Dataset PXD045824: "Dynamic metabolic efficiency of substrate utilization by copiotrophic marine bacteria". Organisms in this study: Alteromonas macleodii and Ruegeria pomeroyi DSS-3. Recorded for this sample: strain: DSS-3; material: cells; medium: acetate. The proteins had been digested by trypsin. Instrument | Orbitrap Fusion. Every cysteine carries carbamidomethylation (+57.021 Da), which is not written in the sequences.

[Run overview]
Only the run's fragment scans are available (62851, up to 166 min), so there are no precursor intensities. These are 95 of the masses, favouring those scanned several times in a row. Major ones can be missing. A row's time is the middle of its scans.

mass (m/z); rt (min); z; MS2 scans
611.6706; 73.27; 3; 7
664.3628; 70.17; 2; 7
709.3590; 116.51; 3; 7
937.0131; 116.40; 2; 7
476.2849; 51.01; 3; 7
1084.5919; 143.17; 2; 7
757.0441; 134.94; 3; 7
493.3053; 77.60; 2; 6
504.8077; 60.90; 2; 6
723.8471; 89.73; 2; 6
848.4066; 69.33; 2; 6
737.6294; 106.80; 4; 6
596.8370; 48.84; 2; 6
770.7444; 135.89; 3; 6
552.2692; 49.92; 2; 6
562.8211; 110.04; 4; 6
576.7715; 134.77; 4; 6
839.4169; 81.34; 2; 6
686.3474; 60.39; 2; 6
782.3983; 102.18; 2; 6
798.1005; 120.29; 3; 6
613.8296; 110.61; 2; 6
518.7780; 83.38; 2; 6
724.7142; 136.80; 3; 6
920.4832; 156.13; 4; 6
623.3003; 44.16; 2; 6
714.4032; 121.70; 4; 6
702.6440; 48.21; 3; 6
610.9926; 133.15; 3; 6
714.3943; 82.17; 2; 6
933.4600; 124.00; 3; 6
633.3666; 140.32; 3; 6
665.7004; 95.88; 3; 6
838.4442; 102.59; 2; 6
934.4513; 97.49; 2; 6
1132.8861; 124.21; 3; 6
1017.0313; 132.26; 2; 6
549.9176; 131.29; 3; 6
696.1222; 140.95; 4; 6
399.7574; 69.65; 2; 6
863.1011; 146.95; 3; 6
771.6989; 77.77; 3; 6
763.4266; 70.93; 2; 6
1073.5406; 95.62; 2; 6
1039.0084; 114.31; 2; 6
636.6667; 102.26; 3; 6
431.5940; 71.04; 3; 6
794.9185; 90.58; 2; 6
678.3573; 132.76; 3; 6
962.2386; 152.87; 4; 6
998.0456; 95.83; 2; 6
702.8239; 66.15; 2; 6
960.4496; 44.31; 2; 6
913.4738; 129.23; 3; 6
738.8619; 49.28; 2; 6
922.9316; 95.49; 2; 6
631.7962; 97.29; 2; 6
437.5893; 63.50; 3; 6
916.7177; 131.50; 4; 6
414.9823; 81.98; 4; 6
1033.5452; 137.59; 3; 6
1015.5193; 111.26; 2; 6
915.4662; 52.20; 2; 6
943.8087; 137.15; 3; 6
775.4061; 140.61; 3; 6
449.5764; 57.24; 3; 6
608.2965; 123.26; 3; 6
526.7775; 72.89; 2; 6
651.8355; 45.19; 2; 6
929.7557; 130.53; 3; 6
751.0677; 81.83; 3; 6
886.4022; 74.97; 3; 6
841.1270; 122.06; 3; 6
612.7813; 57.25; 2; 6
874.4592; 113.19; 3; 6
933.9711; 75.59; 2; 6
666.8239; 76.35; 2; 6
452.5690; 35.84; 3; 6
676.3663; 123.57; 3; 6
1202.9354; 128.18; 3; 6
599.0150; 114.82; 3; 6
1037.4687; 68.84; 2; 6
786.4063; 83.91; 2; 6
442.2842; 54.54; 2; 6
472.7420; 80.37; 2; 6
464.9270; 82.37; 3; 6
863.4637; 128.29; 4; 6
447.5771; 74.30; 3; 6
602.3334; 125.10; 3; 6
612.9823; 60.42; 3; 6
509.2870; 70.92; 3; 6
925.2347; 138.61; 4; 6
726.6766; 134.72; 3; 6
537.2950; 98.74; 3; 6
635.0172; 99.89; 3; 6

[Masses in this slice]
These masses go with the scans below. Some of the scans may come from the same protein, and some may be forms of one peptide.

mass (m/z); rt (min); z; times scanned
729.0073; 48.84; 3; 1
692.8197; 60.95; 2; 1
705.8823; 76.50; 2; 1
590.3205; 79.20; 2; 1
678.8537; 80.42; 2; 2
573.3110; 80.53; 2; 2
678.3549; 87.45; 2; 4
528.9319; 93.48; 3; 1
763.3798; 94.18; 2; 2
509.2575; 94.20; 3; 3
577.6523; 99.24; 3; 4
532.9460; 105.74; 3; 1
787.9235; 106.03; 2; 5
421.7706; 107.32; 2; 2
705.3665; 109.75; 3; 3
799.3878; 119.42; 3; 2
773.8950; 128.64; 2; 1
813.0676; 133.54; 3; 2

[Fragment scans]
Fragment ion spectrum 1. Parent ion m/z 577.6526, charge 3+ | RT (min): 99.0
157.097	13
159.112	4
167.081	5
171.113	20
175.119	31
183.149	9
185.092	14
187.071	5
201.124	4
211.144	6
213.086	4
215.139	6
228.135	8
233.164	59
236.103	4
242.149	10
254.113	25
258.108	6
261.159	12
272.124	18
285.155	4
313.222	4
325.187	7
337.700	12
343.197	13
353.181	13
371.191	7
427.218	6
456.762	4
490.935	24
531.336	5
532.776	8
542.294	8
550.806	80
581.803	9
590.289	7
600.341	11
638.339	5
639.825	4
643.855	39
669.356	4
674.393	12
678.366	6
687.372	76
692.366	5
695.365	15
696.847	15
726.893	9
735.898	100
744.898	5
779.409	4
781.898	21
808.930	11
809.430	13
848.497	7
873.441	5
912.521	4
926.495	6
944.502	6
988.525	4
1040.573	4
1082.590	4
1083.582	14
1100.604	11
Putative peptide: LFPSSVPLTDELTRR
Estimated confidence: 0.99
Source protein: ErfK/YbiS/YcfS/YnhG family protein/Tat domain protein (SPO0075, Q5LWL8)
Labelled peaks:
157.097	13	internal-PS-CO
159.112	4	unassigned
167.081	5	internal-PS-H2O
171.113	20	unassigned
175.119	31	y(1)
183.149	9	internal-PL-CO
185.092	14	internal-PS
187.071	5	unassigned
201.124	4	unassigned
211.144	6	internal-PL
213.086	4	unassigned
215.139	6	internal-LT
228.135	8	unassigned
233.164	59	a(2)
236.103	4	unassigned
242.149	10	unassigned
254.113	25	internal-PSS-H2O
258.108	6	unassigned
261.159	12	b(2)
272.124	18	internal-PSS
285.155	4	unassigned
313.222	4	unassigned
325.187	7	unassigned
337.700	12	y(5)^2
343.197	13	unassigned
353.181	13	unassigned
371.191	7	internal-PSSV
427.218	6	internal-PLTD
456.762	4	unassigned
490.935	24	y(13)^3
531.336	5	unassigned
532.776	8	unassigned
542.294	8	y(9)-NH3^2
550.806	80	y(9)^2
581.803	9	unassigned
590.289	7	unassigned
600.341	11	y(10)^2
638.339	5	unassigned
639.825	4	unassigned
643.855	39	y(11)^2
669.356	4	unassigned
674.393	12	y(5)
678.366	6	y(12)-H2O^2
687.372	76	y(12)^2
692.366	5	unassigned
695.365	15	unassigned
696.847	15	unassigned
726.893	9	y(13)-H2O^2
735.898	100	y(13)^2
744.898	5	unassigned
779.409	4	unassigned
781.898	21	unassigned
808.930	11	unassigned
809.430	13	y(14)^2
848.497	7	unassigned
873.441	5	y(7)-NH3
912.521	4	unassigned
926.495	6	unassigned
944.502	6	unassigned
988.525	4	unassigned
1040.573	4	unassigned
1082.590	4	y(9)-H2O
1083.582	14	y(9)-NH3
1100.604	11	y(9)

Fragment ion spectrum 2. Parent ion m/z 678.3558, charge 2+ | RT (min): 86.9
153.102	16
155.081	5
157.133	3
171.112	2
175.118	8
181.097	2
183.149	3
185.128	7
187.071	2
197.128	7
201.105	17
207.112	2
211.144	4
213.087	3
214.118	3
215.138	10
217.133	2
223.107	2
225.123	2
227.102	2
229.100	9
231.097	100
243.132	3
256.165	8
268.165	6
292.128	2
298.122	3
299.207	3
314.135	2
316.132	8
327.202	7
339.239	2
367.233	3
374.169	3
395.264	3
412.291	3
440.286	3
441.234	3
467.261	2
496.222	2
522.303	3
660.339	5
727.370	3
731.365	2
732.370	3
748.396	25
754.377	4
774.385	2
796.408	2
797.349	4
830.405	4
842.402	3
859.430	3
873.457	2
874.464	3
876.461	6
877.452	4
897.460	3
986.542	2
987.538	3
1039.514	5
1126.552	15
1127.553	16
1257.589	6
Putative peptide: LAAALGTSETPLPD
Estimated confidence: 0.90
Source protein: Methyltransferase type 11 domain-containing protein (SPO0072, Q5LWM1)
Labelled peaks:
153.102	16	unassigned
155.081	5	unassigned
157.133	3	a(2)
171.112	2	unassigned
175.118	8	unassigned
181.097	2	unassigned
183.149	3	unassigned
185.128	7	b(2)
187.071	2	unassigned
197.128	7	unassigned
201.105	17	unassigned
207.112	2	unassigned
211.144	4	unassigned
213.087	3	y(2)-H2O
214.118	3	internal-AAA
215.138	10	unassigned
217.133	2	unassigned
223.107	2	unassigned
225.123	2	unassigned
227.102	2	unassigned
229.100	9	unassigned
231.097	100	y(2)
243.132	3	unassigned
256.165	8	b(3)
268.165	6	unassigned
292.128	2	unassigned
298.122	3	unassigned
299.207	3	a(4)
314.135	2	unassigned
316.132	8	unassigned
327.202	7	b(4)
339.239	2	unassigned
367.233	3	unassigned
374.169	3	unassigned
395.264	3	unassigned
412.291	3	a(5)
440.286	3	b(5)
441.234	3	y(4)
467.261	2	unassigned
496.222	2	unassigned
522.303	3	unassigned
660.339	5	unassigned
727.370	3	unassigned
731.365	2	unassigned
732.370	3	unassigned
748.396	25	unassigned
754.377	4	unassigned
774.385	2	unassigned
796.408	2	unassigned
797.349	4	unassigned
830.405	4	unassigned
842.402	3	unassigned
859.430	3	unassigned
873.457	2	unassigned
874.464	3	unassigned
876.461	6	unassigned
877.452	4	unassigned
897.460	3	b(10)-H2O
986.542	2	unassigned
987.538	3	unassigned
1039.514	5	unassigned
1126.552	15	unassigned
1127.553	16	unassigned
1257.589	6	unassigned

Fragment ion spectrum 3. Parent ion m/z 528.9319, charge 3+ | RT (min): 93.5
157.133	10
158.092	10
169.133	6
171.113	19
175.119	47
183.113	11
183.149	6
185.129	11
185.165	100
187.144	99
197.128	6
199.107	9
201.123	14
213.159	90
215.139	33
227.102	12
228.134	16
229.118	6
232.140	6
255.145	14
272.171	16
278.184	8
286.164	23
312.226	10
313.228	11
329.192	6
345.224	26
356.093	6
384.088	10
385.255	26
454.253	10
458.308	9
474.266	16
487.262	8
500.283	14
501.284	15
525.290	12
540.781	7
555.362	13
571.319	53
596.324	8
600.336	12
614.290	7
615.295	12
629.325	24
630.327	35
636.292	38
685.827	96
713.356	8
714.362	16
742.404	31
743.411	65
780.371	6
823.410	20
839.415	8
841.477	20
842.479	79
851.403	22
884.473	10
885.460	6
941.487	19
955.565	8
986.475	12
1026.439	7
Putative peptide: not identified

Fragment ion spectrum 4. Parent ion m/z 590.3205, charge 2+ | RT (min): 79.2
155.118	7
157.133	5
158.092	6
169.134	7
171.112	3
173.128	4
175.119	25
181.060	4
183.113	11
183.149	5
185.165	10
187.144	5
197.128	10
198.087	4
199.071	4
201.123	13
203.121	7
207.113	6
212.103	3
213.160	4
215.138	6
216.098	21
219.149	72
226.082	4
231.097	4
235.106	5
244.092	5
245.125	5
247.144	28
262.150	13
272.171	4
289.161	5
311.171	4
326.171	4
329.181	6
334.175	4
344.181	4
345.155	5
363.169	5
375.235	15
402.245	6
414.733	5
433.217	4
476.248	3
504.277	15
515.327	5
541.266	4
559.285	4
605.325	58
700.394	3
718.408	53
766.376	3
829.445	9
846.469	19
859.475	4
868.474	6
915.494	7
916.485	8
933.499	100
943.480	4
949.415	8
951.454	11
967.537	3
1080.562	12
Putative peptide: VFSQLTEISR
Estimated confidence: 0.99
Source protein: histidine kinase (SPO1623, Q5LSZ1)
Labelled peaks:
155.118	7	unassigned
157.133	5	unassigned
158.092	6	y(1)-NH3
169.134	7	unassigned
171.112	3	unassigned
173.128	4	internal-IS-CO
175.119	25	y(1)
181.060	4	unassigned
183.113	11	internal-IS-H2O
183.149	5	unassigned
185.165	10	unassigned
187.144	5	internal-LT-CO
197.128	10	internal-LT-H2O
198.087	4	internal-SQ-H2O
199.071	4	unassigned
201.123	13	internal-IS
203.121	7	unassigned
207.113	6	internal-FS-CO
212.103	3	unassigned
213.160	4	unassigned
215.138	6	internal-LT
216.098	21	internal-SQ
219.149	72	a(2)
226.082	4	unassigned
231.097	4	internal-TE
235.106	5	internal-FS
244.092	5	unassigned
245.125	5	y(2)-NH3
247.144	28	b(2)
262.150	13	y(2)
272.171	4	unassigned
289.161	5	unassigned
311.171	4	internal-SQL-H2O
326.171	4	internal-LTE-H2O
329.181	6	internal-SQL
334.175	4	b(3)
344.181	4	internal-LTE
345.155	5	internal-FSQ-H2O
363.169	5	internal-FSQ
375.235	15	y(3)
402.245	6	unassigned
414.733	5	y(7)-H2O^2
433.217	4	unassigned
476.248	3	internal-FSQL
504.277	15	y(4)
515.327	5	unassigned
541.266	4	unassigned
559.285	4	unassigned
605.325	58	y(5)
700.394	3	y(6)-H2O
718.408	53	y(6)
766.376	3	unassigned
829.445	9	y(7)-NH3
846.469	19	y(7)
859.475	4	unassigned
868.474	6	unassigned
915.494	7	y(8)-H2O
916.485	8	unassigned
933.499	100	y(8)
943.480	4	unassigned
949.415	8	unassigned
951.454	11	unassigned
967.537	3	unassigned
1080.562	12	y(9)

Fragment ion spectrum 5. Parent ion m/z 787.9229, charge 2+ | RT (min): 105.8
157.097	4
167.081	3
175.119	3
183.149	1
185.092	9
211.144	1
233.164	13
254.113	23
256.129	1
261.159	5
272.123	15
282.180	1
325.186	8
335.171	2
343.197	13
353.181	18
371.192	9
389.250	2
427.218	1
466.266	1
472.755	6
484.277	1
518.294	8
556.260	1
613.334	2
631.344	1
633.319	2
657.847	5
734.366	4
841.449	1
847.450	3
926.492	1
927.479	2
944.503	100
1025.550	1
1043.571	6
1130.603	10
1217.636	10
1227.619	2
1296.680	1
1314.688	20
Against scan 1, this peptide measures about 156.10 Da lighter. Recurring here: that scan's b(2) and y(1). Shifted by that mass, divided by the ion's charge: scan 1's y(5) to 518.294 (y(4) here), y(9) to 944.503 (y(8) here), y(9)^2 to 472.755 (y(8)^2 here), y(13)^2 to 657.847 (y(12)^2 here).
Putative peptide: LFPSSVPLTDELTR
Estimated confidence: 0.99
Source protein: ErfK/YbiS/YcfS/YnhG family protein/Tat domain protein (SPO0075, Q5LWL8)
Labelled peaks:
157.097	4	internal-PS-CO
167.081	3	internal-PS-H2O
175.119	3	y(1)
183.149	1	internal-PL-CO
185.092	9	internal-PS
211.144	1	internal-PL
233.164	13	a(2)
254.113	23	internal-PSS-H2O
256.129	1	unassigned
261.159	5	b(2)
272.123	15	internal-PSS
282.180	1	unassigned
325.186	8	unassigned
335.171	2	unassigned
343.197	13	unassigned
353.181	18	unassigned
371.192	9	internal-PSSV
389.250	2	y(3)
427.218	1	internal-PLTD
466.266	1	unassigned
472.755	6	y(8)^2
484.277	1	unassigned
518.294	8	y(4)
556.260	1	internal-PLTDE
613.334	2	b(6)-H2O
631.344	1	b(6)
633.319	2	y(5)
657.847	5	y(12)^2
734.366	4	y(6)
841.449	1	unassigned
847.450	3	y(7)
926.492	1	y(8)-H2O
927.479	2	y(8)-NH3
944.503	100	y(8)
1025.550	1	unassigned
1043.571	6	y(9)
1130.603	10	y(10)
1217.636	10	y(11)
1227.619	2	unassigned
1296.680	1	y(12)-H2O
1314.688	20	y(12)

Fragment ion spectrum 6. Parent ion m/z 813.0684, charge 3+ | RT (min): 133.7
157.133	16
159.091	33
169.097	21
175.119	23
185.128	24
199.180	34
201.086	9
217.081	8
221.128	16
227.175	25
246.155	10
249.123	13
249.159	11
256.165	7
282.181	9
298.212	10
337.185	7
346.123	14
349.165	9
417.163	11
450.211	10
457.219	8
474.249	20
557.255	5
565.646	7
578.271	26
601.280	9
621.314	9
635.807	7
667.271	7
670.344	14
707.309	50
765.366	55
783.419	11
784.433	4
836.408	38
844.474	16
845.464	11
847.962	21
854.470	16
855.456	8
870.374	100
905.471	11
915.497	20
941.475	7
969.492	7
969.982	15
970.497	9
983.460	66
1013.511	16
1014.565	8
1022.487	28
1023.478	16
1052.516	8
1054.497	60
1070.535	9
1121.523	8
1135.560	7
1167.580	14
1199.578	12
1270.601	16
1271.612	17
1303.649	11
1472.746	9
Putative peptide: TFTDMAVVTPAPALWAGSFPMAR
Estimated confidence: 0.99
Source protein: Methyltransferase type 11 domain-containing protein (SPO0072, Q5LWM1)
Labelled peaks:
157.133	16	unassigned
159.091	33	immonium W
169.097	21	unassigned
175.119	23	y(1)
185.128	24	unassigned
199.180	34	unassigned
201.086	9	unassigned
217.081	8	unassigned
221.128	16	a(2)
227.175	25	unassigned
246.155	10	y(2)
249.123	13	b(2)
249.159	11	unassigned
256.165	7	unassigned
282.181	9	internal-PAL
298.212	10	unassigned
337.185	7	internal-PAPA
346.123	14	unassigned
349.165	9	unassigned
417.163	11	unassigned
450.211	10	unassigned
457.219	8	y(4)-NH3
474.249	20	y(4)
557.255	5	unassigned
565.646	7	unassigned
578.271	26	unassigned
601.280	9	unassigned
621.314	9	y(5)
635.807	7	unassigned
667.271	7	b(6)
670.344	14	unassigned
707.309	50	unassigned
765.366	55	y(7)
783.419	11	unassigned
784.433	4	unassigned
836.408	38	y(8)
844.474	16	unassigned
845.464	11	unassigned
847.962	21	unassigned
854.470	16	unassigned
855.456	8	unassigned
870.374	100	unassigned
905.471	11	unassigned
915.497	20	unassigned
941.475	7	unassigned
969.492	7	unassigned
969.982	15	unassigned
970.497	9	unassigned
983.460	66	unassigned
1013.511	16	unassigned
1014.565	8	unassigned
1022.487	28	y(9)
1023.478	16	unassigned
1052.516	8	unassigned
1054.497	60	unassigned
1070.535	9	unassigned
1121.523	8	unassigned
1135.560	7	y(10)
1167.580	14	unassigned
1199.578	12	unassigned
1270.601	16	unassigned
1271.612	17	unassigned
1303.649	11	y(12)
1472.746	9	unassigned

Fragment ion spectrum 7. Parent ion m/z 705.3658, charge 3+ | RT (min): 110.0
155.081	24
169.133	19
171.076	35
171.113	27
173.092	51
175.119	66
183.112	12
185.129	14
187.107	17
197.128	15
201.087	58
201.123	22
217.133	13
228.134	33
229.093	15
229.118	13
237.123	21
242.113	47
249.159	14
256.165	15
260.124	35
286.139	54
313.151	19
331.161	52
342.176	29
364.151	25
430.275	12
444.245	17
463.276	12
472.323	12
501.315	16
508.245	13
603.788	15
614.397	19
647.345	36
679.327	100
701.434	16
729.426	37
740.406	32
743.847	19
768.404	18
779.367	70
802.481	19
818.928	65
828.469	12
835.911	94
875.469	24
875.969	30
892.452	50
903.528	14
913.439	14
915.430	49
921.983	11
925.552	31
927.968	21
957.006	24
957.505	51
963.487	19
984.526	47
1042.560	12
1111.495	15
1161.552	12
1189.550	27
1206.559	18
Putative peptide: AEAGLGREEFEPVDLAALAR
Estimated confidence: 0.90
Source protein: histidine kinase (SPO1623, Q5LSZ1)
Labelled peaks:
155.081	24	unassigned
169.133	19	unassigned
171.076	35	unassigned
171.113	27	unassigned
173.092	51	a(2)
175.119	66	y(1)
183.112	12	unassigned
185.129	14	unassigned
187.107	17	unassigned
197.128	15	unassigned
201.087	58	b(2)
201.123	22	unassigned
217.133	13	unassigned
228.134	33	internal-GLG
229.093	15	unassigned
229.118	13	unassigned
237.123	21	unassigned
242.113	47	unassigned
249.159	14	unassigned
256.165	15	internal-LAA
260.124	35	unassigned
286.139	54	unassigned
313.151	19	unassigned
331.161	52	unassigned
342.176	29	unassigned
364.151	25	unassigned
430.275	12	y(4)
444.245	17	unassigned
463.276	12	y(9)^2
472.323	12	unassigned
501.315	16	y(5)
508.245	13	unassigned
603.788	15	unassigned
614.397	19	y(6)
647.345	36	unassigned
679.327	100	unassigned
701.434	16	unassigned
729.426	37	y(7)
740.406	32	unassigned
743.847	19	unassigned
768.404	18	unassigned
779.367	70	unassigned
802.481	19	unassigned
818.928	65	unassigned
828.469	12	unassigned
835.911	94	unassigned
875.469	24	unassigned
875.969	30	unassigned
892.452	50	unassigned
903.528	14	unassigned
913.439	14	b(9)
915.430	49	unassigned
921.983	11	y(17)^2
925.552	31	y(9)
927.968	21	unassigned
957.006	24	unassigned
957.505	51	y(18)^2
963.487	19	unassigned
984.526	47	unassigned
1042.560	12	unassigned
1111.495	15	unassigned
1161.552	12	a(11)
1189.550	27	b(11)
1206.559	18	unassigned

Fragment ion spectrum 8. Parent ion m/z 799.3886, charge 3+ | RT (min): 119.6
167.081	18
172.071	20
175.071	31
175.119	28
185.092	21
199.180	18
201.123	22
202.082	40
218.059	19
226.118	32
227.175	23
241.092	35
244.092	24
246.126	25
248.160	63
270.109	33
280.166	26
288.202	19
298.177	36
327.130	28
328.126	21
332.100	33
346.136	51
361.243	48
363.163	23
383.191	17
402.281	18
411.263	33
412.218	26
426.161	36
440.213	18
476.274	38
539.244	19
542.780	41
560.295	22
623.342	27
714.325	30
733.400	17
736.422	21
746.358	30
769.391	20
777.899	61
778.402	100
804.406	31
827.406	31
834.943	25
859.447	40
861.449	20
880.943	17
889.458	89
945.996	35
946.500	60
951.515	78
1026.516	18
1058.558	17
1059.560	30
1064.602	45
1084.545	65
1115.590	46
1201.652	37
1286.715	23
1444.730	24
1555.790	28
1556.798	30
Putative peptide: SSNGCIGLYNEHISQLFDLTK
Estimated confidence: 0.99
Source protein: ErfK/YbiS/YcfS/YnhG family protein/Tat domain protein (SPO0075, Q5LWL8)
Labelled peaks:
167.081	18	unassigned
172.071	20	unassigned
175.071	31	b(2)
175.119	28	unassigned
185.092	21	unassigned
199.180	18	unassigned
201.123	22	unassigned
202.082	40	unassigned
218.059	19	unassigned
226.118	32	unassigned
227.175	23	unassigned
241.092	35	unassigned
244.092	24	unassigned
246.126	25	unassigned
248.160	63	y(2)
270.109	33	unassigned
280.166	26	unassigned
288.202	19	unassigned
298.177	36	unassigned
327.130	28	unassigned
328.126	21	b(4)-H2O
332.100	33	internal-NGC
346.136	51	b(4)
361.243	48	y(3)
363.163	23	unassigned
383.191	17	unassigned
402.281	18	unassigned
411.263	33	unassigned
412.218	26	unassigned
426.161	36	unassigned
440.213	18	unassigned
476.274	38	y(4)
539.244	19	unassigned
542.780	41	unassigned
560.295	22	unassigned
623.342	27	y(5)
714.325	30	b(13)-H2O^2
733.400	17	unassigned
736.422	21	y(6)
746.358	30	unassigned
769.391	20	unassigned
777.899	61	unassigned
778.402	100	unassigned
804.406	31	y(13)^2
827.406	31	unassigned
834.943	25	unassigned
859.447	40	unassigned
861.449	20	unassigned
880.943	17	y(15)-NH3^2
889.458	89	y(15)^2
945.996	35	y(16)^2
946.500	60	y(16)^2 iso1
951.515	78	y(8)
1026.516	18	unassigned
1058.558	17	unassigned
1059.560	30	unassigned
1064.602	45	y(9)
1084.545	65	unassigned
1115.590	46	unassigned
1201.652	37	y(10)
1286.715	23	unassigned
1444.730	24	y(12)
1555.790	28	unassigned
1556.798	30	unassigned
Probable co-eluting peptide: SNPSLLILPGDGIGPEVMAEVRK, charge 3, m/z 798.10; its peaks: b(2) 202.082, y(3) 402.281, y(6) 733.400, y(9) 1058.558, y(10) 1115.590

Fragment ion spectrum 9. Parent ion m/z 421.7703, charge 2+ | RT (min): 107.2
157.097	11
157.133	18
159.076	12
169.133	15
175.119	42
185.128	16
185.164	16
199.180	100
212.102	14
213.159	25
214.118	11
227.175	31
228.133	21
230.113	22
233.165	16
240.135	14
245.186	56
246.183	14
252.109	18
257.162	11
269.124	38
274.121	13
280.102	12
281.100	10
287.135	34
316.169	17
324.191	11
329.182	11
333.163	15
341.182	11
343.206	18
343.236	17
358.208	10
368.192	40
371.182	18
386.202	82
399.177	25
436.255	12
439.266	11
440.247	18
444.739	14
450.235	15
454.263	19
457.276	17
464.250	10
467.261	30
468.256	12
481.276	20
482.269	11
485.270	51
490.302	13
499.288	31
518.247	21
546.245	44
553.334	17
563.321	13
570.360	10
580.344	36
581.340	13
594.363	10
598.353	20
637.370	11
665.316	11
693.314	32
Putative peptide: VGTQVLLI
Estimated confidence: 0.98
Source protein: ErfK/YbiS/YcfS/YnhG family protein/Tat domain protein (SPO0075, Q5LWL8)
Labelled peaks:
157.097	11	b(2)
157.133	18	unassigned
159.076	12	unassigned
169.133	15	unassigned
175.119	42	unassigned
185.128	16	unassigned
185.164	16	unassigned
199.180	100	unassigned
212.102	14	unassigned
213.159	25	unassigned
214.118	11	unassigned
227.175	31	y(2)-H2O
228.133	21	unassigned
230.113	22	unassigned
233.165	16	unassigned
240.135	14	b(3)-H2O
245.186	56	y(2)
246.183	14	unassigned
252.109	18	unassigned
257.162	11	unassigned
269.124	38	internal-GTQ-H2O
274.121	13	unassigned
280.102	12	unassigned
281.100	10	unassigned
287.135	34	internal-GTQ
316.169	17	unassigned
324.191	11	unassigned
329.182	11	internal-TQV
333.163	15	unassigned
341.182	11	unassigned
343.206	18	unassigned
343.236	17	unassigned
358.208	10	a(4)
368.192	40	b(4)-H2O
371.182	18	unassigned
386.202	82	b(4)
399.177	25	unassigned
436.255	12	unassigned
439.266	11	unassigned
440.247	18	unassigned
444.739	14	unassigned
450.235	15	unassigned
454.263	19	unassigned
457.276	17	a(5)
464.250	10	unassigned
467.261	30	b(5)-H2O
468.256	12	unassigned
481.276	20	unassigned
482.269	11	unassigned
485.270	51	b(5)
490.302	13	unassigned
499.288	31	unassigned
518.247	21	unassigned
546.245	44	unassigned
553.334	17	unassigned
563.321	13	unassigned
570.360	10	a(6)
580.344	36	b(6)-H2O
581.340	13	unassigned
594.363	10	unassigned
598.353	20	b(6)
637.370	11	unassigned
665.316	11	unassigned
693.314	32	unassigned

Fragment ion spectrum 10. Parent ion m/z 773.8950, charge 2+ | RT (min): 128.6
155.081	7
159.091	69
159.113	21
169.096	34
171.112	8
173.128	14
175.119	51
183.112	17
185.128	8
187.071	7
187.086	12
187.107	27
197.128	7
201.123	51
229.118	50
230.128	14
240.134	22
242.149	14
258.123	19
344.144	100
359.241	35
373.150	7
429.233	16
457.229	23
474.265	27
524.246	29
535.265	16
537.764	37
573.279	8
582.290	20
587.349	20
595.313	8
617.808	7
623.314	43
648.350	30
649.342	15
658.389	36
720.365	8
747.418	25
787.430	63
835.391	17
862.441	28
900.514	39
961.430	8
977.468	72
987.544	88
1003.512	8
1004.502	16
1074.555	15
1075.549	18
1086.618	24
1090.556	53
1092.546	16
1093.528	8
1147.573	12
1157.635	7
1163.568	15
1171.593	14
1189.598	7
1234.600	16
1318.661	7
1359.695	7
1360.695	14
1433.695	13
Putative peptide: LDDLLDDVLMQTR
Estimated confidence: 0.99
Source protein: histidine kinase (SPO3038, Q5LP14)
Labelled peaks:
155.081	7	unassigned
159.091	69	unassigned
159.113	21	unassigned
169.096	34	unassigned
171.112	8	unassigned
173.128	14	unassigned
175.119	51	y(1)
183.112	17	unassigned
185.128	8	unassigned
187.071	7	unassigned
187.086	12	unassigned
187.107	27	unassigned
197.128	7	unassigned
201.123	51	a(2)
229.118	50	b(2)
230.128	14	unassigned
240.134	22	unassigned
242.149	14	unassigned
258.123	19	unassigned
344.144	100	b(3)
359.241	35	unassigned
373.150	7	unassigned
429.233	16	a(4)
457.229	23	b(4)
474.265	27	unassigned
524.246	29	unassigned
535.265	16	y(4)
537.764	37	unassigned
573.279	8	unassigned
582.290	20	unassigned
587.349	20	unassigned
595.313	8	unassigned
617.808	7	unassigned
623.314	43	unassigned
648.350	30	y(5)
649.342	15	unassigned
658.389	36	unassigned
720.365	8	unassigned
747.418	25	y(6)
787.430	63	unassigned
835.391	17	unassigned
862.441	28	y(7)
900.514	39	unassigned
961.430	8	unassigned
977.468	72	y(8)
987.544	88	unassigned
1003.512	8	unassigned
1004.502	16	unassigned
1074.555	15	unassigned
1075.549	18	unassigned
1086.618	24	unassigned
1090.556	53	y(9)
1092.546	16	unassigned
1093.528	8	unassigned
1147.573	12	unassigned
1157.635	7	unassigned
1163.568	15	unassigned
1171.593	14	unassigned
1189.598	7	unassigned
1234.600	16	unassigned
1318.661	7	y(11)
1359.695	7	unassigned
1360.695	14	unassigned
1433.695	13	y(12)
Probable co-eluting peptide: DLSAHVPDLSGAAVSIEALDALR, charge 3, m/z 774.08; its peaks: y(3) 359.241, y(4) 474.265, b(5) 524.246, y(5) 587.349, b(6) 623.314, y(6) 658.389, b(7) 720.365, y(7) 787.430, b(8) 835.391, y(8) 900.514, y(9) 987.544, y(10) 1086.618, b(12) 1163.568, b(13) 1234.600

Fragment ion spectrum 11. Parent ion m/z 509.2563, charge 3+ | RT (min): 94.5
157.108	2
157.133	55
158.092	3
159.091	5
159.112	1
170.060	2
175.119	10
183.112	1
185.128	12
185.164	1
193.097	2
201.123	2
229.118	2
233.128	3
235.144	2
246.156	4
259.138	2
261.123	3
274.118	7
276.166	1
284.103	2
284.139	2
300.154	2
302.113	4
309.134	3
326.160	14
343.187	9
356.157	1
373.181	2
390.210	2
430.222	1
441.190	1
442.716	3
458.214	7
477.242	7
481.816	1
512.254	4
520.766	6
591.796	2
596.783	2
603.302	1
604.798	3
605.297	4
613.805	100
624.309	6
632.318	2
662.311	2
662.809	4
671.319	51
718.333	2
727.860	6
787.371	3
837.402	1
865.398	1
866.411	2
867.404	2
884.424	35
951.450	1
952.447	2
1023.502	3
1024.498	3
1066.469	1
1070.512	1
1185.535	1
Putative peptide: ALDWRPYFSNTR
Estimated confidence: 0.99
Source protein: ErfK/YbiS/YcfS/YnhG family protein/Tat domain protein (SPO0075, Q5LWL8)
Labelled peaks:
157.108	2	y(1)-H2O
157.133	55	a(2)
158.092	3	y(1)-NH3
159.091	5	immonium W
159.112	1	unassigned
170.060	2	unassigned
175.119	10	y(1)
183.112	1	unassigned
185.128	12	b(2)
185.164	1	unassigned
193.097	2	unassigned
201.123	2	internal-LD-CO
229.118	2	internal-LD
233.128	3	internal-PY-CO
235.144	2	unassigned
246.156	4	unassigned
259.138	2	y(2)-NH3
261.123	3	internal-PY
274.118	7	internal-DW-CO
276.166	1	y(2)
284.103	2	unassigned
284.139	2	unassigned
300.154	2	b(3)
302.113	4	internal-DW
309.134	3	unassigned
326.160	14	unassigned
343.187	9	internal-WR
356.157	1	unassigned
373.181	2	y(3)-NH3
390.210	2	y(3)
430.222	1	unassigned
441.190	1	unassigned
442.716	3	y(7)^2
458.214	7	internal-DWR
477.242	7	y(4)
481.816	1	unassigned
512.254	4	y(8)-NH3^2
520.766	6	y(8)^2
591.796	2	unassigned
596.783	2	unassigned
603.302	1	internal-WRPY
604.798	3	y(9)-H2O^2
605.297	4	y(9)-NH3^2
613.805	100	y(9)^2
624.309	6	y(5)
632.318	2	unassigned
662.311	2	y(10)-H2O^2
662.809	4	y(10)-NH3^2
671.319	51	y(10)^2
718.333	2	unassigned
727.860	6	y(11)^2
787.371	3	y(6)
837.402	1	unassigned
865.398	1	unassigned
866.411	2	y(7)-H2O
867.404	2	y(7)-NH3
884.424	35	y(7)
951.450	1	unassigned
952.447	2	unassigned
1023.502	3	y(8)-NH3
1024.498	3	y(8)-NH3 iso1
1066.469	1	unassigned
1070.512	1	unassigned
1185.535	1	unassigned

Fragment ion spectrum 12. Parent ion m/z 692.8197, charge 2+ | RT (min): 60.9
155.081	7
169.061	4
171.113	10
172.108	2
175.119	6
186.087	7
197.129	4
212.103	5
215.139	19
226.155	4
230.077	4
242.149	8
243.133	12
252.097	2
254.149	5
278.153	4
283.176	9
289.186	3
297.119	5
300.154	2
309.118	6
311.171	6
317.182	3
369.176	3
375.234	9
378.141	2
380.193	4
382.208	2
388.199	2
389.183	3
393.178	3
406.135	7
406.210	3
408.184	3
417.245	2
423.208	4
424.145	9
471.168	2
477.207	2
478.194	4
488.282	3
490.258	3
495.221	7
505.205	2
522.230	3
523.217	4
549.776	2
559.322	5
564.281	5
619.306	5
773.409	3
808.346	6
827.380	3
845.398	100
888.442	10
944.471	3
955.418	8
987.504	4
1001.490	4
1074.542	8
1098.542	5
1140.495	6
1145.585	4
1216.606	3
Putative peptide: DNGPGVPEEDLSR
Estimated confidence: 0.99
Source protein: histidine kinase (SPO1623, Q5LSZ1)
Labelled peaks:
155.081	7	internal-GP
169.061	4	unassigned
171.113	10	unassigned
172.108	2	unassigned
175.119	6	y(1)
186.087	7	unassigned
197.129	4	internal-VP
212.103	5	internal-GPG
215.139	19	unassigned
226.155	4	unassigned
230.077	4	b(2)
242.149	8	unassigned
243.133	12	unassigned
252.097	2	unassigned
254.149	5	internal-PGV
278.153	4	unassigned
283.176	9	unassigned
289.186	3	unassigned
297.119	5	unassigned
300.154	2	unassigned
309.118	6	unassigned
311.171	6	internal-GPGV
317.182	3	unassigned
369.176	3	unassigned
375.234	9	y(3)
378.141	2	unassigned
380.193	4	unassigned
382.208	2	unassigned
388.199	2	unassigned
389.183	3	unassigned
393.178	3	unassigned
406.135	7	unassigned
406.210	3	unassigned
408.184	3	unassigned
417.245	2	unassigned
423.208	4	y(7)^2
424.145	9	b(5)-NH3
471.168	2	unassigned
477.207	2	unassigned
478.194	4	unassigned
488.282	3	unassigned
490.258	3	y(4)
495.221	7	unassigned
505.205	2	unassigned
522.230	3	b(6)-H2O
523.217	4	b(6)-NH3
549.776	2	y(10)^2
559.322	5	unassigned
564.281	5	unassigned
619.306	5	y(5)
773.409	3	unassigned
808.346	6	unassigned
827.380	3	y(7)-H2O
845.398	100	y(7)
888.442	10	unassigned
944.471	3	y(8)
955.418	8	unassigned
987.504	4	unassigned
1001.490	4	y(9)
1074.542	8	unassigned
1098.542	5	y(10)
1140.495	6	unassigned
1145.585	4	unassigned
1216.606	3	unassigned
Probable co-eluting peptide: LEGQFDESAQMK, charge 2, m/z 691.82; its peaks: b(2) 243.133, y(2) 278.153, b(3) 300.154, y(3) 406.210, y(5) 564.281, y(7) 808.346, y(8) 955.418, y(10) 1140.495

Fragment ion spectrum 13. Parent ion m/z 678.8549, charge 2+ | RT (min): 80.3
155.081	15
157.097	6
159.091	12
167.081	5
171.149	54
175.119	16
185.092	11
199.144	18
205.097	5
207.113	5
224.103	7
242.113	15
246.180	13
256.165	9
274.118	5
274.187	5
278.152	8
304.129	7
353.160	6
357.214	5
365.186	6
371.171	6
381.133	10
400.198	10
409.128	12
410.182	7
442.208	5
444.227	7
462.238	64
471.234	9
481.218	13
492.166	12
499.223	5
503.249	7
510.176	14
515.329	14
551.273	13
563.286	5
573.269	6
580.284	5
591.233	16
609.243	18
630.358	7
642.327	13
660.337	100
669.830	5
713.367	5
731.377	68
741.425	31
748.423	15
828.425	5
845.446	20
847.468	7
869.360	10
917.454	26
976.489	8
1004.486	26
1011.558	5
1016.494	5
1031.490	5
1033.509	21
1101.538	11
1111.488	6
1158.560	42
Putative peptide: VVGPSWAPTPSMK
Estimated confidence: 0.99
Source protein: ErfK/YbiS/YcfS/YnhG family protein/Tat domain protein (SPO0075, Q5LWL8)
Labelled peaks:
155.081	15	internal-GP
157.097	6	internal-VG
159.091	12	immonium W
167.081	5	internal-PS-H2O
171.149	54	a(2)
175.119	16	unassigned
185.092	11	internal-PS
199.144	18	b(2)
205.097	5	unassigned
207.113	5	unassigned
224.103	7	internal-GPS-H2O
242.113	15	internal-GPS
246.180	13	unassigned
256.165	9	b(3)
274.118	5	internal-SW
274.187	5	unassigned
278.152	8	y(2)
304.129	7	unassigned
353.160	6	internal-PSW-H2O
357.214	5	unassigned
365.186	6	y(3)
371.171	6	internal-PSW
381.133	10	unassigned
400.198	10	unassigned
409.128	12	unassigned
410.182	7	unassigned
442.208	5	internal-PSWA
444.227	7	y(4)-H2O
462.238	64	y(4)
471.234	9	unassigned
481.218	13	unassigned
492.166	12	unassigned
499.223	5	unassigned
503.249	7	unassigned
510.176	14	unassigned
515.329	14	unassigned
551.273	13	y(10)^2
563.286	5	y(5)
573.269	6	unassigned
580.284	5	unassigned
591.233	16	unassigned
609.243	18	unassigned
630.358	7	unassigned
642.327	13	y(6)-H2O
660.337	100	y(6)
669.830	5	unassigned
713.367	5	y(7)-H2O
731.377	68	y(7)
741.425	31	unassigned
748.423	15	unassigned
828.425	5	unassigned
845.446	20	unassigned
847.468	7	unassigned
869.360	10	unassigned
917.454	26	y(8)
976.489	8	unassigned
1004.486	26	y(9)
1011.558	5	unassigned
1016.494	5	unassigned
1031.490	5	unassigned
1033.509	21	unassigned
1101.538	11	y(10)
1111.488	6	unassigned
1158.560	42	y(11)

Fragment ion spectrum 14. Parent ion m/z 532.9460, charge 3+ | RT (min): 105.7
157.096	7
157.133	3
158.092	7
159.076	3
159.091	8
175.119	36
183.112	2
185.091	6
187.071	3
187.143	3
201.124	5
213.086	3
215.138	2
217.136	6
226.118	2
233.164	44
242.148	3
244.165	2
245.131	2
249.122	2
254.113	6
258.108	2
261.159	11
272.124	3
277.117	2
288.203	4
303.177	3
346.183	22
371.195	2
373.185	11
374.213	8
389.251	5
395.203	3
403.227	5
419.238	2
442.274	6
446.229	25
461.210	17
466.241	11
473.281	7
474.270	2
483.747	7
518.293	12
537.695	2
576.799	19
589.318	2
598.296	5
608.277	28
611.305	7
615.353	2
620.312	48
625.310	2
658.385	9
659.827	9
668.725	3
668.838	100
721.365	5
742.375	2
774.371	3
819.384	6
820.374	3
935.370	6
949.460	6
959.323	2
Against scan 5, this peptide measures about 21.98 Da heavier. The peaks in common include scan 5's b(2), y(1), y(3) and y(4). Moved by the same mass, divided by the ion's charge: scan 5's y(8)^2 to 483.747, y(12)^2 to 668.838.
Putative peptide: LFPSSVPLTDELTR with a sodium ion in place of a proton (+21.982 Da) (unlocalised)
Estimated confidence: 0.90
Source protein: ErfK/YbiS/YcfS/YnhG family protein/Tat domain protein (SPO0075, Q5LWL8)
Labelled peaks:
157.096	7	internal-PS-CO
157.133	3	unassigned
158.092	7	y(1)-NH3
159.076	3	unassigned
159.091	8	unassigned
175.119	36	y(1)
183.112	2	unassigned
185.091	6	internal-PS
187.071	3	unassigned
187.143	3	internal-LT-CO
201.124	5	unassigned
213.086	3	unassigned
215.138	2	internal-LT
217.136	6	internal-FP-CO
226.118	2	unassigned
233.164	44	a(2)
242.148	3	unassigned
244.165	2	unassigned
245.131	2	internal-FP
249.122	2	unassigned
254.113	6	internal-PSS-H2O
258.108	2	unassigned
261.159	11	b(2)
272.124	3	internal-PSS
277.117	2	unassigned
288.203	4	unassigned
303.177	3	unassigned
346.183	22	unassigned
371.195	2	internal-PSSV
373.185	11	unassigned
374.213	8	unassigned
389.251	5	y(3)
395.203	3	unassigned
403.227	5	unassigned
419.238	2	unassigned
442.274	6	unassigned
446.229	25	y(12)^3
461.210	17	unassigned
466.241	11	unassigned
473.281	7	unassigned
474.270	2	unassigned
483.747	7	y(8)^2
518.293	12	y(4)
537.695	2	unassigned
576.799	19	y(10)^2
589.318	2	unassigned
598.296	5	unassigned
608.277	28	unassigned
611.305	7	y(11)-H2O^2
615.353	2	unassigned
620.312	48	y(11)^2
625.310	2	unassigned
658.385	9	unassigned
659.827	9	y(12)-H2O^2
668.725	3	unassigned
668.838	100	y(12)^2
721.365	5	unassigned
742.375	2	y(13)^2
774.371	3	unassigned
819.384	6	unassigned
820.374	3	unassigned
935.370	6	unassigned
949.460	6	y(8)-NH3
959.323	2	unassigned

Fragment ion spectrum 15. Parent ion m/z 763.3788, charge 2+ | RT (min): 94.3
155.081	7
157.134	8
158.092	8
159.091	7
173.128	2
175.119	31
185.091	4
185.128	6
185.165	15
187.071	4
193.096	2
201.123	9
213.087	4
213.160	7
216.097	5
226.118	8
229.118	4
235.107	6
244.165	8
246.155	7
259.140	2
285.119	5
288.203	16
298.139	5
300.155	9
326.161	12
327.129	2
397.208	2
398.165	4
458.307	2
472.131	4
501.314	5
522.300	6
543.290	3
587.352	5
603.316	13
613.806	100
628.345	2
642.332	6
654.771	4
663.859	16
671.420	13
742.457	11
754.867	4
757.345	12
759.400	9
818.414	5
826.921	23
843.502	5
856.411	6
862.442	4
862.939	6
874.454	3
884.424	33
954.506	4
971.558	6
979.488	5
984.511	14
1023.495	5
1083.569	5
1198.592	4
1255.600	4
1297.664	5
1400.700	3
Same neutral mass as scan 11, in a different charge state and at about the same time. The peaks in common include that scan's b(2), b(3), y(1), y(7) and y(9)^2.
Putative peptide: ALDWRPYFSNTR
Estimated confidence: 0.90
Source protein: ErfK/YbiS/YcfS/YnhG family protein/Tat domain protein (SPO0075, Q5LWL8)
Labelled peaks:
155.081	7	unassigned
157.134	8	a(2)
158.092	8	y(1)-NH3
159.091	7	immonium W
173.128	2	unassigned
175.119	31	y(1)
185.091	4	unassigned
185.128	6	b(2)
185.165	15	unassigned
187.071	4	unassigned
193.096	2	unassigned
201.123	9	unassigned
213.087	4	unassigned
213.160	7	unassigned
216.097	5	unassigned
226.118	8	unassigned
229.118	4	unassigned
235.107	6	unassigned
244.165	8	unassigned
246.155	7	unassigned
259.140	2	y(2)-NH3
285.119	5	unassigned
288.203	16	unassigned
298.139	5	unassigned
300.155	9	b(3)
326.161	12	unassigned
327.129	2	unassigned
397.208	2	unassigned
398.165	4	unassigned
458.307	2	unassigned
472.131	4	unassigned
501.314	5	unassigned
522.300	6	unassigned
543.290	3	unassigned
587.352	5	unassigned
603.316	13	unassigned
613.806	100	y(9)^2
628.345	2	unassigned
642.332	6	b(5)
654.771	4	unassigned
663.859	16	unassigned
671.420	13	unassigned
742.457	11	unassigned
754.867	4	p-NH3^2
757.345	12	unassigned
759.400	9	unassigned
818.414	5	unassigned
826.921	23	unassigned
843.502	5	unassigned
856.411	6	unassigned
862.442	4	unassigned
862.939	6	unassigned
874.454	3	unassigned
884.424	33	y(7)
954.506	4	unassigned
971.558	6	unassigned
979.488	5	unassigned
984.511	14	unassigned
1023.495	5	y(8)-NH3
1083.569	5	unassigned
1198.592	4	unassigned
1255.600	4	unassigned
1297.664	5	unassigned
1400.700	3	unassigned

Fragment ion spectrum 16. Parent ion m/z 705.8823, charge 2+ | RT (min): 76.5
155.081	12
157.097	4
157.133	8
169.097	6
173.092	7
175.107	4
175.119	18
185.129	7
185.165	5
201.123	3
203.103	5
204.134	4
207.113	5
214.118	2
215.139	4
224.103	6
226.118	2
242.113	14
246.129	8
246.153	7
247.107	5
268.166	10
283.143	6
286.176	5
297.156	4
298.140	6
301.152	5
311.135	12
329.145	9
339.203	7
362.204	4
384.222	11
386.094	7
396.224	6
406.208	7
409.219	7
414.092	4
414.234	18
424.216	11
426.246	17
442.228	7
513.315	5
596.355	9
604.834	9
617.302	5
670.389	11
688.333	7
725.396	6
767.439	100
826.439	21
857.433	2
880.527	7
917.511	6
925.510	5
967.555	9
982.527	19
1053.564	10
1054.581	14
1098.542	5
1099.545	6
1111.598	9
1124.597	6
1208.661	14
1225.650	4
Putative peptide: TTPGSSLPPALVDR
Estimated confidence: 0.99
Source protein: Methyltransferase type 11 domain-containing protein (SPO0072, Q5LWM1)
Labelled peaks:
155.081	12	unassigned
157.097	4	unassigned
157.133	8	unassigned
169.097	6	unassigned
173.092	7	unassigned
175.107	4	a(2)
175.119	18	y(1)
185.129	7	unassigned
185.165	5	unassigned
201.123	3	unassigned
203.103	5	b(2)
204.134	4	unassigned
207.113	5	unassigned
214.118	2	unassigned
215.139	4	unassigned
224.103	6	internal-PGS-H2O
226.118	2	unassigned
242.113	14	internal-PGS
246.129	8	unassigned
246.153	7	unassigned
247.107	5	unassigned
268.166	10	unassigned
283.143	6	unassigned
286.176	5	unassigned
297.156	4	unassigned
298.140	6	unassigned
301.152	5	unassigned
311.135	12	unassigned
329.145	9	internal-PGSS
339.203	7	unassigned
362.204	4	unassigned
384.222	11	y(7)^2
386.094	7	unassigned
396.224	6	unassigned
406.208	7	unassigned
409.219	7	unassigned
414.092	4	unassigned
414.234	18	unassigned
424.216	11	unassigned
426.246	17	unassigned
442.228	7	internal-PGSSL
513.315	5	unassigned
596.355	9	unassigned
604.834	9	y(12)^2
617.302	5	unassigned
670.389	11	y(6)
688.333	7	unassigned
725.396	6	unassigned
767.439	100	y(7)
826.439	21	unassigned
857.433	2	unassigned
880.527	7	y(8)
917.511	6	unassigned
925.510	5	unassigned
967.555	9	y(9)
982.527	19	unassigned
1053.564	10	unassigned
1054.581	14	y(10)
1098.542	5	unassigned
1099.545	6	unassigned
1111.598	9	y(11)
1124.597	6	unassigned
1208.661	14	y(12)
1225.650	4	unassigned

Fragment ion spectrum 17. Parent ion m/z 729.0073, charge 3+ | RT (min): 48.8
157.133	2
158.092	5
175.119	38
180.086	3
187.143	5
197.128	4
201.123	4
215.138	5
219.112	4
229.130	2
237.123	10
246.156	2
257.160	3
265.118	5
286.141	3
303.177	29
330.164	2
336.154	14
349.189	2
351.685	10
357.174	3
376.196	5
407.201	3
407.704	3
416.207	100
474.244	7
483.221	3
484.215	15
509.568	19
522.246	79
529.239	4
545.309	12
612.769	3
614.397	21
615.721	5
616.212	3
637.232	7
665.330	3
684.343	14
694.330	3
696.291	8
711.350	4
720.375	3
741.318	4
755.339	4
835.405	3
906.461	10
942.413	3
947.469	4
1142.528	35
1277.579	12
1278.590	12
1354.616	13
Putative peptide: VETLTDPDRDPDERGADGAR
Estimated confidence: 0.90
Source protein: histidine kinase (SPO1623, Q5LSZ1)
Labelled peaks:
157.133	2	unassigned
158.092	5	y(1)-NH3
175.119	38	y(1)
180.086	3	unassigned
187.143	5	internal-TL-CO
197.128	4	internal-TL-H2O
201.123	4	a(2)
215.138	5	internal-TL
219.112	4	unassigned
229.130	2	y(2)-NH3
237.123	10	unassigned
246.156	2	y(2)
257.160	3	unassigned
265.118	5	y(6)-NH3^2
286.141	3	unassigned
303.177	29	y(3)
330.164	2	b(3)
336.154	14	unassigned
349.189	2	unassigned
351.685	10	y(7)^2
357.174	3	unassigned
376.196	5	unassigned
407.201	3	y(8)-H2O^2
407.704	3	unassigned
416.207	100	y(8)^2
474.244	7	unassigned
483.221	3	unassigned
484.215	15	internal-DPDR
509.568	19	unassigned
522.246	79	y(10)^2
529.239	4	y(6)-NH3
545.309	12	unassigned
612.769	3	unassigned
614.397	21	unassigned
615.721	5	unassigned
616.212	3	unassigned
637.232	7	unassigned
665.330	3	unassigned
684.343	14	unassigned
694.330	3	unassigned
696.291	8	internal-PDRDPD
711.350	4	unassigned
720.375	3	unassigned
741.318	4	unassigned
755.339	4	y(14)-NH3^2
835.405	3	unassigned
906.461	10	unassigned
942.413	3	unassigned
947.469	4	unassigned
1142.528	35	b(10)
1277.579	12	unassigned
1278.590	12	unassigned
1354.616	13	b(12)

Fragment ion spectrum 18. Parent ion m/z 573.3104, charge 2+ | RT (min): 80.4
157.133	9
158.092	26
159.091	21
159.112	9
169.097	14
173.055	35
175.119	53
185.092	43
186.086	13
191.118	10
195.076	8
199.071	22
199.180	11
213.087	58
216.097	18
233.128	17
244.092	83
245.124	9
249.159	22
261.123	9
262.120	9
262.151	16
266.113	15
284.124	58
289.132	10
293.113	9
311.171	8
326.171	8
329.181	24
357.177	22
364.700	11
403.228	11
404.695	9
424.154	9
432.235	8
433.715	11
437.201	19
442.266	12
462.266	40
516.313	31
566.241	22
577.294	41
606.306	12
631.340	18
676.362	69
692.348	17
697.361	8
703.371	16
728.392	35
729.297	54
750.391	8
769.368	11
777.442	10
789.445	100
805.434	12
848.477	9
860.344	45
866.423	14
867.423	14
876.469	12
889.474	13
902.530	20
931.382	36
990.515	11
Putative peptide: N(deam)GAILVDTVSR
Estimated confidence: 0.98
Source protein: ErfK/YbiS/YcfS/YnhG family protein/Tat domain protein (SPO0075, Q5LWL8)
Labelled peaks:
157.133	9	unassigned
158.092	26	y(1)-NH3
159.091	21	unassigned
159.112	9	unassigned
169.097	14	unassigned
173.055	35	b(2)
175.119	53	y(1)
185.092	43	unassigned
186.086	13	unassigned
191.118	10	unassigned
195.076	8	unassigned
199.071	22	unassigned
199.180	11	unassigned
213.087	58	unassigned
216.097	18	a(3)
233.128	17	unassigned
244.092	83	b(3)
245.124	9	y(2)-NH3
249.159	22	unassigned
261.123	9	unassigned
262.120	9	unassigned
262.151	16	y(2)
266.113	15	unassigned
284.124	58	unassigned
289.132	10	unassigned
293.113	9	unassigned
311.171	8	unassigned
326.171	8	unassigned
329.181	24	a(4)
357.177	22	b(4)
364.700	11	unassigned
403.228	11	unassigned
404.695	9	unassigned
424.154	9	unassigned
432.235	8	unassigned
433.715	11	unassigned
437.201	19	unassigned
442.266	12	unassigned
462.266	40	y(4)
516.313	31	unassigned
566.241	22	unassigned
577.294	41	y(5)
606.306	12	unassigned
631.340	18	unassigned
676.362	69	y(6)
692.348	17	unassigned
697.361	8	unassigned
703.371	16	unassigned
728.392	35	unassigned
729.297	54	unassigned
750.391	8	unassigned
769.368	11	unassigned
777.442	10	unassigned
789.445	100	y(7)
805.434	12	unassigned
848.477	9	unassigned
860.344	45	unassigned
866.423	14	unassigned
867.423	14	unassigned
876.469	12	unassigned
889.474	13	unassigned
902.530	20	y(8)
931.382	36	unassigned
990.515	11	unassigned

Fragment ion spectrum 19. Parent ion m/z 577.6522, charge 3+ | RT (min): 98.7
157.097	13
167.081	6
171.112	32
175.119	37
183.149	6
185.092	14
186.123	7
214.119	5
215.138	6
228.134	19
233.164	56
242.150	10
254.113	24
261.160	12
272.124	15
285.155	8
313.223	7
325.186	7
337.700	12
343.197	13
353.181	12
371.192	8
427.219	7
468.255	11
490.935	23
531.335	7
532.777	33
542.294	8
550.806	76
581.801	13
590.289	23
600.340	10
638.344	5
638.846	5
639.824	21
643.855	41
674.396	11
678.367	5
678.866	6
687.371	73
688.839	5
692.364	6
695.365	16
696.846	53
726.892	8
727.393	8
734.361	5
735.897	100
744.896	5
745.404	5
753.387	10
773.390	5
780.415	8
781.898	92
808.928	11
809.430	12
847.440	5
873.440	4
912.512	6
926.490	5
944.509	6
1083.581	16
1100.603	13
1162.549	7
The same precursor as scan 1 and at about the same time. The peaks in common include scan 1's y(9), y(9)^2, y(10)^2, y(11)^2, y(12)^2, y(13)^2, y(13)^3 and y(14)^2.
Putative peptide: LFPSSVPLTDELTRR
Estimated confidence: 0.99
Source protein: ErfK/YbiS/YcfS/YnhG family protein/Tat domain protein (SPO0075, Q5LWL8)
Labelled peaks:
157.097	13	internal-PS-CO
167.081	6	internal-PS-H2O
171.112	32	unassigned
175.119	37	y(1)
183.149	6	unassigned
185.092	14	internal-PS
186.123	7	unassigned
214.119	5	unassigned
215.138	6	internal-LT
228.134	19	unassigned
233.164	56	a(2)
242.150	10	unassigned
254.113	24	internal-PSS-H2O
261.160	12	b(2)
272.124	15	internal-PSS
285.155	8	unassigned
313.223	7	unassigned
325.186	7	unassigned
337.700	12	y(5)^2
343.197	13	unassigned
353.181	12	unassigned
371.192	8	internal-PSSV
427.219	7	internal-PLTD
468.255	11	unassigned
490.935	23	y(13)^3
531.335	7	unassigned
532.777	33	unassigned
542.294	8	y(9)-NH3^2
550.806	76	y(9)^2
581.801	13	unassigned
590.289	23	unassigned
600.340	10	y(10)^2
638.344	5	unassigned
638.846	5	unassigned
639.824	21	unassigned
643.855	41	y(11)^2
674.396	11	y(5)
678.367	5	y(12)-H2O^2
678.866	6	y(12)-H2O^2 iso1
687.371	73	y(12)^2
688.839	5	unassigned
692.364	6	unassigned
695.365	16	unassigned
696.846	53	unassigned
726.892	8	y(13)-H2O^2
727.393	8	y(13)-H2O^2 iso1
734.361	5	unassigned
735.897	100	y(13)^2
744.896	5	unassigned
745.404	5	unassigned
753.387	10	unassigned
773.390	5	unassigned
780.415	8	unassigned
781.898	92	unassigned
808.928	11	unassigned
809.430	12	y(14)^2
847.440	5	unassigned
873.440	4	y(7)-NH3
912.512	6	unassigned
926.490	5	unassigned
944.509	6	unassigned
1083.581	16	y(9)-NH3
1100.603	13	y(9)
1162.549	7	unassigned

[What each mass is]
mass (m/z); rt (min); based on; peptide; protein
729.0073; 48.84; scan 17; VETLTDPDRDPDERGADGAR; histidine kinase (Q5LSZ1)
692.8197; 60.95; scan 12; DNGPGVPEEDLSR; histidine kinase (Q5LSZ1)
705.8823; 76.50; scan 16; TTPGSSLPPALVDR; Methyltransferase type 11 domain-containing protein (Q5LWM1)
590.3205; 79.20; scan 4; VFSQLTEISR; histidine kinase (Q5LSZ1)
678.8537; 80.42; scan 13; VVGPSWAPTPSMK; ErfK/YbiS/YcfS/YnhG family protein/Tat domain protein (Q5LWL8)
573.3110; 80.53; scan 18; N(deam)GAILVDTVSR; ErfK/YbiS/YcfS/YnhG family protein/Tat domain protein (Q5LWL8)
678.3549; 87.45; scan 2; LAAALGTSETPLPD; Methyltransferase type 11 domain-containing protein (Q5LWM1)
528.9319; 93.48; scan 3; no label; -
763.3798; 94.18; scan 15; ALDWRPYFSNTR; ErfK/YbiS/YcfS/YnhG family protein/Tat domain protein (Q5LWL8)
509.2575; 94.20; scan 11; ALDWRPYFSNTR; ErfK/YbiS/YcfS/YnhG family protein/Tat domain protein (Q5LWL8)
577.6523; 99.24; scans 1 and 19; LFPSSVPLTDELTRR; ErfK/YbiS/YcfS/YnhG family protein/Tat domain protein (Q5LWL8)
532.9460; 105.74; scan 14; LFPSSVPLTDELTR and a sodium ion in place of a proton (+21.982 Da), position not fixed by the fragments; ErfK/YbiS/YcfS/YnhG family protein/Tat domain protein (Q5LWL8)
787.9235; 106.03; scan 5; LFPSSVPLTDELTR; ErfK/YbiS/YcfS/YnhG family protein/Tat domain protein (Q5LWL8)
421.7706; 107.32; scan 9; VGTQVLLI; ErfK/YbiS/YcfS/YnhG family protein/Tat domain protein (Q5LWL8)
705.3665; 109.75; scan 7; AEAGLGREEFEPVDLAALAR; histidine kinase (Q5LSZ1)
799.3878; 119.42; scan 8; SSNGCIGLYNEHISQLFDLTK; ErfK/YbiS/YcfS/YnhG family protein/Tat domain protein (Q5LWL8)
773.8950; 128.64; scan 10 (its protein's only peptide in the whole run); LDDLLDDVLMQTR; histidine kinase (Q5LP14) (rests on one peptide)
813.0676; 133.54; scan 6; TFTDMAVVTPAPALWAGSFPMAR; Methyltransferase type 11 domain-containing protein (Q5LWM1)

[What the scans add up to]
- Scans 1, 5, 8, 9, 11, 13, 14, 15, 18 and 19: 7 peptides of ErfK/YbiS/YcfS/YnhG family protein/Tat domain protein (SPO0075, Q5LWL8). These scans cover residues 64-86, 100-114, 123-135 and 180-208 of its 208 residues.
- Scans 2, 6 and 16: 3 peptides of Methyltransferase type 11 domain-containing protein (SPO0072, Q5LWM1). These scans cover residues 2-15, 50-72 and 264-277 of its 277 residues.
- Scans 4, 7, 12 and 17: 4 peptides of histidine kinase (SPO1623, Q5LSZ1). These scans cover residues 260-279, 290-319 and 390-402 of its 456 residues.